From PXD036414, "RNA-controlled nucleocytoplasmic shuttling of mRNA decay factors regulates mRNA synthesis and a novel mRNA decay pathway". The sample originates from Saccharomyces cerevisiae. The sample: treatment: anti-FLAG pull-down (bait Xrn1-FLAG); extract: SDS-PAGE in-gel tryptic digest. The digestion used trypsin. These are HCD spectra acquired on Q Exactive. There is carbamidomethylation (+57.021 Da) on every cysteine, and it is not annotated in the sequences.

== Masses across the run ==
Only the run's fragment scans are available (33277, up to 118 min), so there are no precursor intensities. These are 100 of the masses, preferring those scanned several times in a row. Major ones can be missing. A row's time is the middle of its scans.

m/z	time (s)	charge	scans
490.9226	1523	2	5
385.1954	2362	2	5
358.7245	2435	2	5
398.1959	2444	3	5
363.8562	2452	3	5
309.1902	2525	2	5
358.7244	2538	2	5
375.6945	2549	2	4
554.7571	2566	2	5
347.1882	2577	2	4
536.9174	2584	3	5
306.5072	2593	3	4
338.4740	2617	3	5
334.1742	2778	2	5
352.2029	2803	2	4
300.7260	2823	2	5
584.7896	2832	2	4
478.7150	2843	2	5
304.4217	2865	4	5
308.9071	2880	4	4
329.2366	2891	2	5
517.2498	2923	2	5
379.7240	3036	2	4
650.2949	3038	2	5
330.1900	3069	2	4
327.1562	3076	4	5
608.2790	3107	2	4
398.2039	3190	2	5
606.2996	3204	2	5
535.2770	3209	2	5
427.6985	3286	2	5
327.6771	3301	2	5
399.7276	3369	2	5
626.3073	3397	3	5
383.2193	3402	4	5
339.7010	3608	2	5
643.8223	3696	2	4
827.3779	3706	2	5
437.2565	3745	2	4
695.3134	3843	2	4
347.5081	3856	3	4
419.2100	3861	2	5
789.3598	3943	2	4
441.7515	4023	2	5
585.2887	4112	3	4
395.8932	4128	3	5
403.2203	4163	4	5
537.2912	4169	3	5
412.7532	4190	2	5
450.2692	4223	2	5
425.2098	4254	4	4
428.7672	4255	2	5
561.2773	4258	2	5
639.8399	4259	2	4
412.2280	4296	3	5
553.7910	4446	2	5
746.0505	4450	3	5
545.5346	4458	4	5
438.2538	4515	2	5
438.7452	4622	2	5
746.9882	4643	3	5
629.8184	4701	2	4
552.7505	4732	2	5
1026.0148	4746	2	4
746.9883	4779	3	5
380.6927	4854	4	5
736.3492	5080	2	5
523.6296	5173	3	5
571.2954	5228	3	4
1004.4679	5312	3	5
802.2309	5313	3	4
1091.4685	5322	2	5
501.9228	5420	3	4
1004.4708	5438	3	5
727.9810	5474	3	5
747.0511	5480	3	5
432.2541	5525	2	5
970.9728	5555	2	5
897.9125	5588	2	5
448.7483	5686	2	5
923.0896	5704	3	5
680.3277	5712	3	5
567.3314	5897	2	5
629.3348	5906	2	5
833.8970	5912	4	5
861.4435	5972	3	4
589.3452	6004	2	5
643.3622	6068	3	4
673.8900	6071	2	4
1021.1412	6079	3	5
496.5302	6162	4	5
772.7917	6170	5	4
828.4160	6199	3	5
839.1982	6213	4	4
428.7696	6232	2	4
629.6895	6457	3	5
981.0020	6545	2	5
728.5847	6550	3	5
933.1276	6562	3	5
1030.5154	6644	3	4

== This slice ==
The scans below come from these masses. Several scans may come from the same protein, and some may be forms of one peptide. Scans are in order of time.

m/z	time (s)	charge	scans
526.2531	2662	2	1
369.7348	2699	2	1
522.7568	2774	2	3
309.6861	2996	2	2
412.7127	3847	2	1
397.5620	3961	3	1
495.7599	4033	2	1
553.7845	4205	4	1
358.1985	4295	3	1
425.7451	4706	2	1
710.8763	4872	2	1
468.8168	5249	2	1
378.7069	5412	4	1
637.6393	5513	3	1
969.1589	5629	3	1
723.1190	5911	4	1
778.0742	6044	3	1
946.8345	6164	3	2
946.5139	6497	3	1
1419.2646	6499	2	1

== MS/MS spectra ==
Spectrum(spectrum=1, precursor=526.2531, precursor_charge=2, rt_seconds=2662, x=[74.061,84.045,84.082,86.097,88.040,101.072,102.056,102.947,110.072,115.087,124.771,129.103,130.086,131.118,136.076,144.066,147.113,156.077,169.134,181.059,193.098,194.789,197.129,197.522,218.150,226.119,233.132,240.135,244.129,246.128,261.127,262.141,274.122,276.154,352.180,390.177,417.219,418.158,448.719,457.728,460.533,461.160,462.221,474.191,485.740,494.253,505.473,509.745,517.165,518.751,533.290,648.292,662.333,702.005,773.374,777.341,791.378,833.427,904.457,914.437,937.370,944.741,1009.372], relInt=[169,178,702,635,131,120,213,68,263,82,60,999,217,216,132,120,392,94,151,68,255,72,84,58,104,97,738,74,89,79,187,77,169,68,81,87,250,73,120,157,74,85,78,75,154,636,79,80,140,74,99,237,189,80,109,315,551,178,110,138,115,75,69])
Top hit: M[+15.9949]IEEEKEK
Conf.: very high
Protein: Mitochondrial import inner membrane translocase subunit TIM50 (TIM50, Q02776)
Peak assignments: 84.05: E-H2O immonium | 84.08: K-NH3 immonium | 86.10: L/I immonium | 102.06: E immonium | 129.10: y1-H2O | 130.09: y1-NH3 | 147.11: y1 | 197.13: b2-CH4SO | 233.13: a2 | 261.13: b2 | 276.15: y2 | 494.25: parent-CH4SO 2+ | 533.29: y4 | 662.33: y5 | 773.37: y6-H2O | 791.38: y6 | 904.46: y7

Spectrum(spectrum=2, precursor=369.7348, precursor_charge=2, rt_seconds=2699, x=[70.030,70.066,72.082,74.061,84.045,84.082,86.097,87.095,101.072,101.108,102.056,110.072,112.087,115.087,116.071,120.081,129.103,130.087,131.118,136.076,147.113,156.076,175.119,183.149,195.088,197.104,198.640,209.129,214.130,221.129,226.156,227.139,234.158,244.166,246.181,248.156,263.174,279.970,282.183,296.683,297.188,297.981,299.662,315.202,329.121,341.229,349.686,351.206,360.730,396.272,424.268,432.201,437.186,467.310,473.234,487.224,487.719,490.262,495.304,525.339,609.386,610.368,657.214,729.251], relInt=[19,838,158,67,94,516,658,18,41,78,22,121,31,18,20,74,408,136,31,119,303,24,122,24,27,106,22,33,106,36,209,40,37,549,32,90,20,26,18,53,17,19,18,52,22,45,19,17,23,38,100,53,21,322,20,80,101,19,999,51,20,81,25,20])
Top hit: GRPLAPK
Conf.: high
Protein: 3-isopropylmalate dehydratase (LEU1, P07264)
Peak assignments: 70.07: P immonium | 84.08: K-NH3 immonium | 86.10: L/I immonium | 101.11: K immonium | 112.09: R-NH3 immonium | 129.10: y1-H2O | 130.09: y1-NH3 | 147.11: y1 | 197.10: b2-NH3 | 214.13: b2 | 226.16: y2-H2O | 227.14: y2-NH3 | 244.17: y2 | 248.16: b5 2+ | 263.17: y5 2+ | 282.18: int(PLA) | 296.68: b6 2+ | 315.20: y3 | 360.73: parent-H2O 2+ | 396.27: a4 | 424.27: b4 | 467.31: a5 | 495.30: b5 | 525.34: y5

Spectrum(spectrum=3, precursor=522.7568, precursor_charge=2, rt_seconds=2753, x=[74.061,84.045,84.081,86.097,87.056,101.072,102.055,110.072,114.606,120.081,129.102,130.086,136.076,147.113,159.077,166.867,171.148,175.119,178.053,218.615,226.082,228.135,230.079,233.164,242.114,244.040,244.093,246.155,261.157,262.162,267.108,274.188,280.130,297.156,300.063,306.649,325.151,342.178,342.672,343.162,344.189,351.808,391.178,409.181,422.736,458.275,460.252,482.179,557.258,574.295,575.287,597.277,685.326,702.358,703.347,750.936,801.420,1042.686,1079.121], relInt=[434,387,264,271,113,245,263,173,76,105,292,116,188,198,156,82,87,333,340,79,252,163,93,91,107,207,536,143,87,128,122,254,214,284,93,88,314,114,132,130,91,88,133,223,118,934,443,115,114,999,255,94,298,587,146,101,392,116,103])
Top hit: ENVQNGEVR
Conf.: very high
Protein: Inosine-5'-monophosphate dehydrogenase 4 (IMD4, P50094)
Peak assignments: 84.05: E-H2O immonium | 87.06: N immonium | 101.07: Q immonium | 102.06: a1 | 175.12: y1 | 226.08: b2-H2O | 244.09: b2 | 274.19: y2 | 325.15: b3-H2O | 342.18: int(NVQ) | 342.67: y6-H2O 2+ | 343.16: b3 | 460.25: y4 | 574.30: y5 | 685.33: y6-NH3 | 702.36: y6 | 801.42: y7

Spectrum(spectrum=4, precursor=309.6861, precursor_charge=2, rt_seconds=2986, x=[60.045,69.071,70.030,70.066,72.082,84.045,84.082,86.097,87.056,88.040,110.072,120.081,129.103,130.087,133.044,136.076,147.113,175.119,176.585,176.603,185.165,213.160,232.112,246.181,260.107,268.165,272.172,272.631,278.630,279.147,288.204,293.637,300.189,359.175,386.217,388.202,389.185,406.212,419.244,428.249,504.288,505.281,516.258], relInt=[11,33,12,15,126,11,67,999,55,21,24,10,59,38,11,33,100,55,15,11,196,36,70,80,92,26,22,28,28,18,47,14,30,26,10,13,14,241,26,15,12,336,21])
Top hit: none found

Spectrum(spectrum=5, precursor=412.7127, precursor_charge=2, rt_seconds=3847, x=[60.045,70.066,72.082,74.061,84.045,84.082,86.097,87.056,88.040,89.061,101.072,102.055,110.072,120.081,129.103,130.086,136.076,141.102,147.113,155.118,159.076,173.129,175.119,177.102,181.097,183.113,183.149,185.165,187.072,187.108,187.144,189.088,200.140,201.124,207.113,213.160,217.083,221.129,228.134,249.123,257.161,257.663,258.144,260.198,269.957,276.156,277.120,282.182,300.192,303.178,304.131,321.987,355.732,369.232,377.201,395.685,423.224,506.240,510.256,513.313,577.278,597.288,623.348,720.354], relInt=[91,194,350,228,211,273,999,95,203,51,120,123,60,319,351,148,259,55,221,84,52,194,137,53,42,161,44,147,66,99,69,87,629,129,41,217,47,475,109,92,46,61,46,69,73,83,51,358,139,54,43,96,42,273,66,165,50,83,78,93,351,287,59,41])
Top hit: NLSSFEK
Conf.: very high
Protein: U3 small nucleolar RNA-associated protein MPP10 (MPP10, P47083)
Peak assignments: 60.05: S immonium | 84.05: E-H2O immonium | 84.08: K-NH3 immonium | 86.10: L/I immonium | 87.06: a1 | 102.06: E immonium | 120.08: F immonium | 129.10: y1-H2O | 130.09: y1-NH3 | 147.11: y1 | 200.14: a2 | 228.13: b2 | 258.14: y2-H2O | 276.16: y2 | 423.22: y3 | 510.26: y4 | 597.29: y5

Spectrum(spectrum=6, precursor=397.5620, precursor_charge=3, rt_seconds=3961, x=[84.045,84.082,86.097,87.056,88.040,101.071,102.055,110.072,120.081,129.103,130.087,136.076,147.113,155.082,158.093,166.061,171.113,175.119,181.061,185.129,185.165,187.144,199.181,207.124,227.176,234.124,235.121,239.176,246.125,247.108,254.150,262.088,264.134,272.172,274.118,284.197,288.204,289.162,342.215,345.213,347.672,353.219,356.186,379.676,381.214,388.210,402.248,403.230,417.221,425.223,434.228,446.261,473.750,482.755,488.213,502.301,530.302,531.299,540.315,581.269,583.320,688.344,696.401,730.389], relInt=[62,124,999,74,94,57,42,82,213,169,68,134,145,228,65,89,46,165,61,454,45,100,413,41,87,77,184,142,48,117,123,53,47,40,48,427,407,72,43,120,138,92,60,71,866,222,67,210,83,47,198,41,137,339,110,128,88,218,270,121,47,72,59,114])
Top hit: IIPHFHTPTK
Conf.: very high
Protein: Nucleolar complex protein 4 (NOC4, Q06512)
Peak assignments: 84.08: K-NH3 immonium | 86.10: L/I immonium | 110.07: H immonium | 120.08: F immonium | 129.10: y1-H2O | 130.09: y1-NH3 | 147.11: y1 | 199.18: a2 | 227.18: b2 | 345.21: y3 | 425.22: y7-H2O 2+ | 434.23: y7 2+ | 446.26: y4 | 473.75: y8-H2O 2+ | 482.76: y8 2+ | 583.32: y5 | 730.39: y6

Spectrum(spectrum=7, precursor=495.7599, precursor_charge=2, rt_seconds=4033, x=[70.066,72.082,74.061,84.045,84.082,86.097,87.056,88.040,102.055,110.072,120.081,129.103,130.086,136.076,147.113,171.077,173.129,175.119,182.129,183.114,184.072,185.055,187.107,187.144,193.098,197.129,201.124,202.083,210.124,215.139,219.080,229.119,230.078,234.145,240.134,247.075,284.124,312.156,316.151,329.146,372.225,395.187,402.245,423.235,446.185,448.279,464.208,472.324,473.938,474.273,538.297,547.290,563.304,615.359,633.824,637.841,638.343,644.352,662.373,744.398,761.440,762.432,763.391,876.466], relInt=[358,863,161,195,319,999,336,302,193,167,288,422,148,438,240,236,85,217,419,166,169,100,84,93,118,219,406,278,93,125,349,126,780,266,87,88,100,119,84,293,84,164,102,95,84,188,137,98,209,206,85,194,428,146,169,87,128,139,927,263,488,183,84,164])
Top hit: NDVVDTLSK
Conf.: very high
Protein: U3 small nucleolar RNA-associated protein MPP10 (MPP10, P47083)
Peak assignments: 72.08: V immonium | 74.06: T immonium | 84.08: K-NH3 immonium | 86.10: L/I immonium | 87.06: a1 | 88.04: D immonium | 129.10: y1-H2O | 130.09: y1-NH3 | 147.11: y1 | 173.13: int(LS-CO) | 183.11: int(LS-H2O) | 187.14: int(TL-CO) | 197.13: int(TL-H2O) | 201.12: int(LS) | 202.08: a2 | 215.14: int(TL) | 230.08: b2 | 234.15: y2 | 316.15: int(VDT) | 329.15: b3 | 448.28: y4 | 563.30: y5 | 662.37: y6 | 761.44: y7 | 876.47: y8

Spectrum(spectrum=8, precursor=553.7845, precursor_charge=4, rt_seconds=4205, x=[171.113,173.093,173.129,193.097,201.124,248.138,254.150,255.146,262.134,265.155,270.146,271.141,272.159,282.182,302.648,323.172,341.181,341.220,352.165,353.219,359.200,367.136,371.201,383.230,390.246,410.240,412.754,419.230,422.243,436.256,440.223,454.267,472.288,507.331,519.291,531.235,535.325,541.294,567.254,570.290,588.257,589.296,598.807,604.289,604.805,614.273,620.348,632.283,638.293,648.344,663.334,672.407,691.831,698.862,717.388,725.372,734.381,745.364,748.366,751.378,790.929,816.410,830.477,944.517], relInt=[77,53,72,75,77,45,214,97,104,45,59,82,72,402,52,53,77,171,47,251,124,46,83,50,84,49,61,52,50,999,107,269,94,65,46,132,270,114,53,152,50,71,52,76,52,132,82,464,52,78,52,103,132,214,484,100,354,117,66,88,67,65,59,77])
Top hit: RVDCTLATVDHNIPTESRK
Conf.: very high
Protein: 3-isopropylmalate dehydratase (LEU1, P07264)
Peak assignments: 254.15: int(ATV-H2O) | 272.16: int(ATV) | 352.17: int(VDH) | 359.20: y6 2+ | 367.14: int(DHN) | 371.20: b3 | 390.25: y3 | 519.29: y4 | 531.24: b4 | 541.29: y9 2+ | 598.81: y10 2+ | 604.29: a5 | 614.27: b5-H2O | 620.35: y5 | 632.28: b5 | 648.34: y11 2+ | 691.83: b12 2+ | 698.86: y12 2+ | 717.39: y6 | 725.37: y13-H2O 2+ | 734.38: y13 2+ | 745.36: b6 | 748.37: b13 2+ | 790.93: y14 2+ | 816.41: b7 | 830.48: y7 | 944.52: y8

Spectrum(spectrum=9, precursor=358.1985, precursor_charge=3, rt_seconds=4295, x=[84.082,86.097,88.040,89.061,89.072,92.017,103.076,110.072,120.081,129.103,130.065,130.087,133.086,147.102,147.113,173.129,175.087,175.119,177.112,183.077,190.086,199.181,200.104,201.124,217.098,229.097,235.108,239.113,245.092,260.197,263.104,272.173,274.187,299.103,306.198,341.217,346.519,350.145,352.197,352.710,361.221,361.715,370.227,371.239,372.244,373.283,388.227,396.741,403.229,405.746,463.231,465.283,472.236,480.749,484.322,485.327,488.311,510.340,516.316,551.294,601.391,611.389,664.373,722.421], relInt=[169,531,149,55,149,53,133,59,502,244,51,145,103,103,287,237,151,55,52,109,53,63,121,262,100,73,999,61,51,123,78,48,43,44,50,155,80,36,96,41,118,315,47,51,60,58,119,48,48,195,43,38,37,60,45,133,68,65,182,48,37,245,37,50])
Top hit: DFAQTHILK
Conf.: very high
Protein: Probable metalloprotease ARX1 (ARX1, Q03862)
Peak assignments: 84.08: K-NH3 immonium | 86.10: L/I immonium | 88.04: a1 | 110.07: H immonium | 120.08: F immonium | 129.10: y1-H2O | 130.09: y1-NH3 | 147.11: y1 | 200.10: int(AQ) | 235.11: a2 | 239.11: int(TH) | 245.09: b2-H2O | 260.20: y2 | 263.10: b2 | 306.20: y5 2+ | 352.20: parent-H2O 3+ | 361.22: y6-H2O 2+ | 361.72: y6-NH3 2+ | 370.23: y6 2+ | 373.28: y3 | 396.74: y7-H2O 2+ | 405.75: y7 2+ | 465.28: int(THIL) | 510.34: y4 | 611.39: y5 | 722.42: y6-NH3

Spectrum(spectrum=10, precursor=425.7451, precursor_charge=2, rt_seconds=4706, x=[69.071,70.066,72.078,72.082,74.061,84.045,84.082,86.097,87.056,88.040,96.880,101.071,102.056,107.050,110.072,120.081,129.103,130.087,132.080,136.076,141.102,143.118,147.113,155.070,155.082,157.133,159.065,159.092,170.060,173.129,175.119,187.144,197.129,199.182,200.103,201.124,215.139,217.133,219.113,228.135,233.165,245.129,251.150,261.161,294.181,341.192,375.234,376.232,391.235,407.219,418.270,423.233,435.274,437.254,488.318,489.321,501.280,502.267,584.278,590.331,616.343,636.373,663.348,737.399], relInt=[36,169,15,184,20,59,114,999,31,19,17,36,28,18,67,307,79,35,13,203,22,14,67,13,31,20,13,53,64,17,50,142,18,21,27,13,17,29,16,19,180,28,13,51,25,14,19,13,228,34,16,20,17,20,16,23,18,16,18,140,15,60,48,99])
Top hit: IFAQPFK
Conf.: high
Protein: Nucleolar complex protein 4 (NOC4, Q06512)
Peak assignments: 70.07: P immonium | 84.05: Q-NH3 immonium | 84.08: K-NH3 immonium | 86.10: L/I immonium | 101.07: Q immonium | 120.08: F immonium | 129.10: y1-H2O | 130.09: y1-NH3 | 147.11: y1 | 200.10: int(AQ) | 217.13: int(PF-CO) | 219.11: int(FA) | 233.17: a2 | 245.13: int(PF) | 261.16: b2 | 294.18: y2 | 391.24: y3 | 501.28: y4-H2O | 502.27: y4-NH3 | 590.33: y5 | 737.40: y6

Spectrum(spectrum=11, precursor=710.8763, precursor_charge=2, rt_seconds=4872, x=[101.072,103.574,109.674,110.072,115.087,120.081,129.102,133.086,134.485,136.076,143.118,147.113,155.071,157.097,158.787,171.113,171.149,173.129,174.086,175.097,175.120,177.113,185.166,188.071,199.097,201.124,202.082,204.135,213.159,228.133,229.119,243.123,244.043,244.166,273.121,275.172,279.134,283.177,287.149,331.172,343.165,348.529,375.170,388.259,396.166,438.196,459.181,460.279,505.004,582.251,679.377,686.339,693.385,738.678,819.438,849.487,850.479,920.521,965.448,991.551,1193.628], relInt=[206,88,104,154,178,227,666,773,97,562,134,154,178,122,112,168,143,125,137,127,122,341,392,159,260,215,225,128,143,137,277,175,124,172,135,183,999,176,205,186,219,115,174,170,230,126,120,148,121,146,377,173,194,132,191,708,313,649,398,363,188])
Top hit: IDNSAAGIYQIAGK
Conf.: very high
Protein: J protein JJJ1 (JJJ1, P53863)
Peak assignments: 101.07: Q immonium | 129.10: y1-H2O | 136.08: Y immonium | 147.11: y1 | 201.12: a2 | 204.14: y2 | 229.12: b2 | 273.12: int(NSA) | 275.17: y3 | 343.17: b3 | 388.26: y4 | 679.38: y6 | 849.49: y8 | 920.52: y9 | 991.55: y10

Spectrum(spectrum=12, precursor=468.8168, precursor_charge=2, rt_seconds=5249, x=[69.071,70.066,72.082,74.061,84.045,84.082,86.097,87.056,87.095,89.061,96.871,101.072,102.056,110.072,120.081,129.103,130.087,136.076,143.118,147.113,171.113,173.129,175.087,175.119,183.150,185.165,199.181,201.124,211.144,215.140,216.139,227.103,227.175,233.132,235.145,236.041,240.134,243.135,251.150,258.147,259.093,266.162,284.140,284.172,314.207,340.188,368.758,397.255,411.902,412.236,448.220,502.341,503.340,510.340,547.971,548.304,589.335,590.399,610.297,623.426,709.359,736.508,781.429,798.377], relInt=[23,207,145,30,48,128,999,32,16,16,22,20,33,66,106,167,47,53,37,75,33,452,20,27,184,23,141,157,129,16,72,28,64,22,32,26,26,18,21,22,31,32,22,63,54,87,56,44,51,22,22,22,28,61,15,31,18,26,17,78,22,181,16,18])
Top hit: SILLILHK
Conf.: very high
Protein: Nucleolar complex protein 4 (NOC4, Q06512)
Peak assignments: 84.08: K-NH3 immonium | 86.10: L/I immonium | 110.07: H immonium | 129.10: y1-H2O | 130.09: y1-NH3 | 147.11: y1 | 173.13: a2 | 199.18: int(IL-CO) | 201.12: b2 | 227.18: int(IL) | 251.15: int(LH) | 266.16: y2-H2O | 284.17: y2 | 314.21: b3 | 368.76: y6 2+ | 397.26: y3 | 510.34: y4 | 623.43: y5 | 736.51: y6

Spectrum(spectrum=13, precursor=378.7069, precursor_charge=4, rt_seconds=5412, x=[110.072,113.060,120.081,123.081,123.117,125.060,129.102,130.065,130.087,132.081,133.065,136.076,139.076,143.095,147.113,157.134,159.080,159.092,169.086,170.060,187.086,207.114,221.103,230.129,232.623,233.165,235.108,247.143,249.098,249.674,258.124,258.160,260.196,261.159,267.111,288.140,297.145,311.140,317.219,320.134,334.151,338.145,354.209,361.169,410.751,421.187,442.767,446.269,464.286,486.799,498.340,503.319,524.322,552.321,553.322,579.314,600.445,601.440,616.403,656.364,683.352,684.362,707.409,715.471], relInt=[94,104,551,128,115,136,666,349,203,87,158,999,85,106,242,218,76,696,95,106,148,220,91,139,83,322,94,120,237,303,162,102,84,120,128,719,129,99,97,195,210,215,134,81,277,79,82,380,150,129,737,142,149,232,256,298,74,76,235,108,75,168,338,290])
Top hit: EHAPWALKDFGIK
Conf.: very high
Protein: 3-isopropylmalate dehydratase (LEU1, P07264)
Peak assignments: 110.07: H immonium | 120.08: F immonium | 129.10: y1-H2O | 130.09: y1-NH3 | 147.11: y1 | 159.09: W immonium | 249.10: b2-H2O | 260.20: y2 | 267.11: b2 | 311.14: b5 2+ | 317.22: y3 | 320.13: b3-H2O | 338.15: b3 | 354.21: y6 2+ | 410.75: y7 2+ | 446.27: y8 2+ | 464.29: y4 | 579.31: y5 | 683.35: b12 2+ | 707.41: y6

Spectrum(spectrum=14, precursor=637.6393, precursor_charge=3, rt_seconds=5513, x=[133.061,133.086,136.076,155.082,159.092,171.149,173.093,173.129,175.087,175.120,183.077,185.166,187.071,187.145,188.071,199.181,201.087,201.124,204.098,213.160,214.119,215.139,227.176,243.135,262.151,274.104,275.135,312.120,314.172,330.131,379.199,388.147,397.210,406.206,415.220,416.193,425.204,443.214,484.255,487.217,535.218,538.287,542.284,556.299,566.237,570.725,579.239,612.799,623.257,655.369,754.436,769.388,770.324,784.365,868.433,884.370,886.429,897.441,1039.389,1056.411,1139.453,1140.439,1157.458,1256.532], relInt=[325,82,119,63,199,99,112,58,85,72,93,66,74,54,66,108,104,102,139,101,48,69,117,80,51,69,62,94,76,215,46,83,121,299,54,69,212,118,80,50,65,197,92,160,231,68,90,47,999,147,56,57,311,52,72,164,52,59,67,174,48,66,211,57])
Top hit: EAEILVVTGDNFGCGSSR
Conf.: very high
Protein: 3-isopropylmalate dehydratase (LEU1, P07264)
Peak assignments: 173.09: a2 | 173.13: int(VT-CO) | 175.12: y1 | 183.08: b2-H2O | 185.17: int(LV-CO) | 199.18: int(IL-CO) | 201.09: b2 | 201.12: int(VT) | 213.16: int(LV) | 215.14: int(EI-CO) | 227.18: int(IL) | 243.14: int(EI) | 262.15: y2 | 274.10: int(TGD) | 312.12: b3-H2O | 314.17: int(AEI) | 330.13: b3 | 388.15: int(TGDN) | 406.21: y4 | 415.22: a4 | 425.20: b4-H2O | 443.21: b4 | 538.29: b5-H2O | 556.30: b5 | 566.24: y5 | 570.73: y11-NH3 2+ | 579.24: y11 2+ | 623.26: y6 | 655.37: b6 | 754.44: b7 | 770.32: y7 | 884.37: y8 | 1039.39: y10-NH3 | 1056.41: y10 | 1139.45: y11-H2O | 1140.44: y11-NH3 | 1157.46: y11 | 1256.53: y12

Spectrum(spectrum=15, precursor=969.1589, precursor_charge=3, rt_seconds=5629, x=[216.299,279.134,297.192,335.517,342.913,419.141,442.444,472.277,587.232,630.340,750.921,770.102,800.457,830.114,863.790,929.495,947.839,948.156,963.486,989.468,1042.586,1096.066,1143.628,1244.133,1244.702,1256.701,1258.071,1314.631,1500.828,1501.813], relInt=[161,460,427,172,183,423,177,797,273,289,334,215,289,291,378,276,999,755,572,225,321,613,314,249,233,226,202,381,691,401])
Top hit: SDDTPAKPSSSGM[+15.9949]KPFLTLEGISAPLDK
Conf.: high
Protein: 3-isopropylmalate dehydratase (LEU1, P07264)
Peak assignments: 297.19: int(PAK) | 419.14: b4 | 472.28: y4 | 587.23: b6 | 630.34: y6 | 750.92: y14 2+ | 800.46: y8 | 929.50: y9 | 963.49: parent-NH3 3+ | 1042.59: y10 | 1096.07: y21 2+ | 1143.63: y11 | 1256.70: y12 | 1500.83: y14

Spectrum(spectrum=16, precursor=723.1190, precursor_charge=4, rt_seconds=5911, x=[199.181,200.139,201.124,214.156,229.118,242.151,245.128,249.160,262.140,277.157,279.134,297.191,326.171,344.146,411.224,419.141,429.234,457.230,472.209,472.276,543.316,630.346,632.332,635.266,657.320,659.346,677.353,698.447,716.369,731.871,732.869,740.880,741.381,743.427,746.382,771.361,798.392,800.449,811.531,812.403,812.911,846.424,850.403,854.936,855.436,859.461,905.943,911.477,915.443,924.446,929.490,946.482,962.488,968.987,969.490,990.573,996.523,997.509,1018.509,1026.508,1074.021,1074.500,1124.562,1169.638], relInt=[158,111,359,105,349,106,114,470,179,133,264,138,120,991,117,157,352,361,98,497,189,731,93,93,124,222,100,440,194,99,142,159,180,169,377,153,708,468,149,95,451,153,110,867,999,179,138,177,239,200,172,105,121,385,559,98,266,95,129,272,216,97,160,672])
Relative to scan 15, this peptide measures about 16.01 Da lighter. Shared peaks include that scan's b4, y4, y6, y8 and y9.
Top hit: SDDTPAKPSSSGMKPFLTLEGISAPLDK
Conf.: high
Protein: 3-isopropylmalate dehydratase (LEU1, P07264)
Peak assignments: 262.14: y2 | 297.19: int(PAK) | 326.17: int(PLD) | 419.14: b4 | 472.28: y4 | 543.32: y5 | 630.35: y6 | 743.43: y7 | 800.45: y8 | 911.48: y9-H2O | 915.44: b18-H2O 2+ | 924.45: b18 2+ | 929.49: y9 | 1074.02: b21 2+
Likely also present: IDDIIDQEVQHLSGGELQR (3+, m/z 722.37): 229.12: b2 | 344.15: b3 | 457.23: b4 | 659.35: y6 | 746.38: y7 | 859.46: y8 | 996.52: y9

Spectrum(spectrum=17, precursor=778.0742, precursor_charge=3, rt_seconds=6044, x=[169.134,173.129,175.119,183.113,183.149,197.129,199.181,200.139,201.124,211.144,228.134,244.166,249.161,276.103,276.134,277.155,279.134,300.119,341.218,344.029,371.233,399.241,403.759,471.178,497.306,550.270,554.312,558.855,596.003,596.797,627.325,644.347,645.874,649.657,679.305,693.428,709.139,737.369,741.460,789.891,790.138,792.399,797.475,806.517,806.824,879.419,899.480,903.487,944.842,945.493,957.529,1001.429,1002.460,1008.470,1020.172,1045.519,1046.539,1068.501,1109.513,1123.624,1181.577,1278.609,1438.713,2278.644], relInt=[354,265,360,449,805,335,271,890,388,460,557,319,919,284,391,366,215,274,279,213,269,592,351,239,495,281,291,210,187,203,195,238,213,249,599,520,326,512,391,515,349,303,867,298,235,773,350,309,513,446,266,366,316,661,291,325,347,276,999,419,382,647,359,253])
Top hit: TAKPVPVITSEVTESLEDM[+15.9949]IR as its M+1 isotope
Conf.: very high
Protein: U3 small nucleolar RNA-associated protein MPP10 (MPP10, P47083)
Peak assignments: 175.12: y1 | 249.16: b5 2+ | 403.76: b8 2+ | 497.31: b5 | 550.27: y4 | 679.31: y5 | 693.43: b7 | 792.40: y6 | 806.52: b8 | 879.42: y7 | 1008.47: y8 | 1045.52: y9-CH4SO | 1109.51: y9 | 1123.62: b11

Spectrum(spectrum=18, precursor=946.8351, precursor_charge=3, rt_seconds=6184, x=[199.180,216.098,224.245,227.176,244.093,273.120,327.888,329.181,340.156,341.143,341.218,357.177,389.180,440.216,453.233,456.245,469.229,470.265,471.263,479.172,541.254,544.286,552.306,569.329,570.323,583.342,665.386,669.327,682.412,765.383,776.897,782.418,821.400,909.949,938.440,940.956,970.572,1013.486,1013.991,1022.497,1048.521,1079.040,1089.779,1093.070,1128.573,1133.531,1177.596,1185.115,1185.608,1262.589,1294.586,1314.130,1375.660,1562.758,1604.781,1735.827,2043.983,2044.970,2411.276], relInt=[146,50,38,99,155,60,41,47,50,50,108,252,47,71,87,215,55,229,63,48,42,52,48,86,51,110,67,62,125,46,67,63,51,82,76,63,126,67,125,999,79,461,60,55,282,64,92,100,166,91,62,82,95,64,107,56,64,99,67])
Top hit: LINELVIPENVTQLEEDETEKNLR
Conf.: high
Protein: Nucleolar complex protein 4 (NOC4, Q06512)
Peak assignments: 199.18: a2 | 216.10: int(NE-CO) | 227.18: b2 | 244.09: int(NE) | 329.18: int(VTQ) | 341.22: b3 | 357.18: int(INE) | 440.22: int(PENV) | 453.23: b4-NH3 | 456.25: int(NELV) | 470.27: b4 | 583.34: b5 | 665.39: b6-NH3 | 682.41: b6 | 1013.49: y17-H2O 2+ | 1013.99: y17-NH3 2+ | 1022.50: y17 2+ | 1079.04: y18 2+ | 1128.57: y19 2+ | 1185.12: y20 2+ | 1185.61: y20 2+ 13C | 1262.59: y10 | 1375.66: y11 | 1604.78: y13 | 2043.98: y17 | 2044.97: y17 13C

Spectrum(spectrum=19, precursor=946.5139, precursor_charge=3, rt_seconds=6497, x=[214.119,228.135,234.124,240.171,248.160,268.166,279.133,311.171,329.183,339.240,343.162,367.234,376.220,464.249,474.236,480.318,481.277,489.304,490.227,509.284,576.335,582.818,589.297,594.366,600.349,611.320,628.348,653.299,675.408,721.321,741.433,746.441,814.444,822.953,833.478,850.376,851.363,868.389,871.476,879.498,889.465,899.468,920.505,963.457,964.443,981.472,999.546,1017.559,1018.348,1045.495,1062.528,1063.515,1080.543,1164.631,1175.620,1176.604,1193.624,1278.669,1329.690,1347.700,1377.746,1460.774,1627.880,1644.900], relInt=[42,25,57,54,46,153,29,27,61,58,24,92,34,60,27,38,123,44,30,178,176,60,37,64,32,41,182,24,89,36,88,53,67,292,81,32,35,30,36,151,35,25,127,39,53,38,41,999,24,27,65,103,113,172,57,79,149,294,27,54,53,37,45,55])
Top hit: GGLTYNDFLVLPGLVNFPSSAVSLQTK
Conf.: very high
Protein: Inosine-5'-monophosphate dehydrogenase 4 (IMD4, P50094)
Peak assignments: 214.12: int(VN) | 228.14: b3 | 248.16: y2 | 268.17: int(LPG) | 311.17: b4-H2O | 329.18: b4 | 343.16: int(PSSA) | 367.23: int(VLPG) | 376.22: y3 | 474.24: b5-H2O | 481.28: int(PGLVN) | 489.30: y4 | 509.28: y10 2+ | 576.34: y5 | 582.82: y11 2+ | 628.35: int(PGLVNF) | 675.41: y6 | 721.32: b7 | 746.44: y7 | 814.44: y16-NH3 2+ | 822.95: y16 2+ | 833.48: y8 | 850.38: b8-H2O | 851.36: b8-NH3 | 868.39: b8 | 879.50: y17 2+ | 920.51: y9 | 963.46: b9-H2O | 964.44: b9-NH3 | 981.47: b9 | 999.55: y10-H2O | 1017.56: y10 | 1062.53: b10-H2O | 1063.52: b10-NH3 | 1080.54: b10 | 1164.63: y11 | 1175.62: b11-H2O | 1176.60: b11-NH3 | 1193.62: b11 | 1278.67: y12 | 1329.69: b13-H2O | 1347.70: b13 | 1377.75: y13 | 1460.77: b14 | 1627.88: y16-NH3 | 1644.90: y16

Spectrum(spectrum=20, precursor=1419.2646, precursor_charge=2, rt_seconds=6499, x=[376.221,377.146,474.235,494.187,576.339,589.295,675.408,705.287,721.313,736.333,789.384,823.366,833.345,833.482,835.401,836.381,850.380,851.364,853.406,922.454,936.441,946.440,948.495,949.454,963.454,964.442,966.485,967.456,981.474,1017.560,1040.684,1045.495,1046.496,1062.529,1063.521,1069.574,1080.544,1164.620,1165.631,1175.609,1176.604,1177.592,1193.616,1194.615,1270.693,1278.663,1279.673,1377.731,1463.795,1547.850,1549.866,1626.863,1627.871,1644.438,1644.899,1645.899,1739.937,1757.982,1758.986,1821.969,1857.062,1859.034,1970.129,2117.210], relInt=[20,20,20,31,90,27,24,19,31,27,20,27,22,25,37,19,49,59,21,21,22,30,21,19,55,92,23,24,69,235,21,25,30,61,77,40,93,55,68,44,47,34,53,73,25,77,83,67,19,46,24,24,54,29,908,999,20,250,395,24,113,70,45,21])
The same neutral mass as scan 19, at another charge and at about the same time. Recurring here: scan 19's y5, y6, y8, y10, y11, y12, y13 and y16.
Top hit: GGLTYNDFLVLPGLVNFPSSAVSLQTK
Conf.: very high
Protein: Inosine-5'-monophosphate dehydrogenase 4 (IMD4, P50094)
Peak assignments: 376.22: y3 | 377.15: int(NDF) | 474.24: b5-H2O | 494.19: int(TYND) | 576.34: y5 | 675.41: y6 | 721.31: b7 | 833.48: y8 | 850.38: b8-H2O | 851.36: b8-NH3 | 963.45: b9-H2O | 964.44: b9-NH3 | 981.47: b9 | 1017.56: y10 | 1062.53: b10-H2O | 1063.52: b10-NH3 | 1080.54: b10 | 1164.62: y11 | 1165.63: a11 | 1175.61: b11-H2O | 1176.60: b11-NH3 | 1193.62: b11 | 1194.62: b11 13C | 1278.66: y12 | 1279.67: y12 13C | 1377.73: y13 | 1547.85: y15 | 1626.86: y16-H2O | 1627.87: y16-NH3 | 1644.90: y16 | 1645.90: y16 13C | 1739.94: y17-H2O | 1757.98: y17 | 1758.99: y17 13C | 1857.06: y18 | 1970.13: y19 | 2117.21: y20

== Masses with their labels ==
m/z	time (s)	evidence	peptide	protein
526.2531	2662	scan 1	M[+15.9949]IEEEKEK	TIM50
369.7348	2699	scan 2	GRPLAPK	LEU1
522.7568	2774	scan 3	ENVQNGEVR	IMD4
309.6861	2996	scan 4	unlabelled	-
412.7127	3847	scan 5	NLSSFEK	MPP10
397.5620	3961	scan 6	IIPHFHTPTK	NOC4
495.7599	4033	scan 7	NDVVDTLSK	MPP10
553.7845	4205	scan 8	RVDCTLATVDHNIPTESRK	LEU1
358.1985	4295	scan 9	DFAQTHILK	ARX1
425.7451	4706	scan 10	IFAQPFK	NOC4
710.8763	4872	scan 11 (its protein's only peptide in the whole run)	IDNSAAGIYQIAGK	JJJ1 (rests on one peptide)
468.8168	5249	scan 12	SILLILHK	NOC4
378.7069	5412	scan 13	EHAPWALKDFGIK	LEU1
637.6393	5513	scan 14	EAEILVVTGDNFGCGSSR	LEU1
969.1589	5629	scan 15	SDDTPAKPSSSGM[+15.9949]KPFLTLEGISAPLDK	LEU1
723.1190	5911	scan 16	SDDTPAKPSSSGMKPFLTLEGISAPLDK	LEU1
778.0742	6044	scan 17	TAKPVPVITSEVTESLEDM[+15.9949]IR as its M+1 isotope	MPP10
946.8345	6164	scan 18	LINELVIPENVTQLEEDETEKNLR	NOC4
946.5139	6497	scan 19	GGLTYNDFLVLPGLVNFPSSAVSLQTK	IMD4
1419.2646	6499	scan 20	GGLTYNDFLVLPGLVNFPSSAVSLQTK	IMD4

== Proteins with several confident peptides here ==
- Scans 2, 8, 13, 14, 15 and 16: 5 peptides of 3-isopropylmalate dehydratase (LEU1, P07264). These scans cover residues 60-78, 258-264, 533-560 and 614-644 of its 779 residues.
- Scans 3, 19 and 20: 2 peptides of Inosine-5'-monophosphate dehydrogenase 4 (IMD4, P50094). These scans cover residues 36-62 and 490-498 of its 524 residues.
- Scans 5, 7 and 17: 3 peptides of U3 small nucleolar RNA-associated protein MPP10 (MPP10, P47083). These scans cover residues 296-302, 350-370 and 551-559 of its 593 residues.
- Scans 6, 10, 12 and 18: 4 peptides of Nucleolar complex protein 4 (NOC4, Q06512). These scans cover residues 30-53, 276-283, 285-294 and 483-489 of its 552 residues.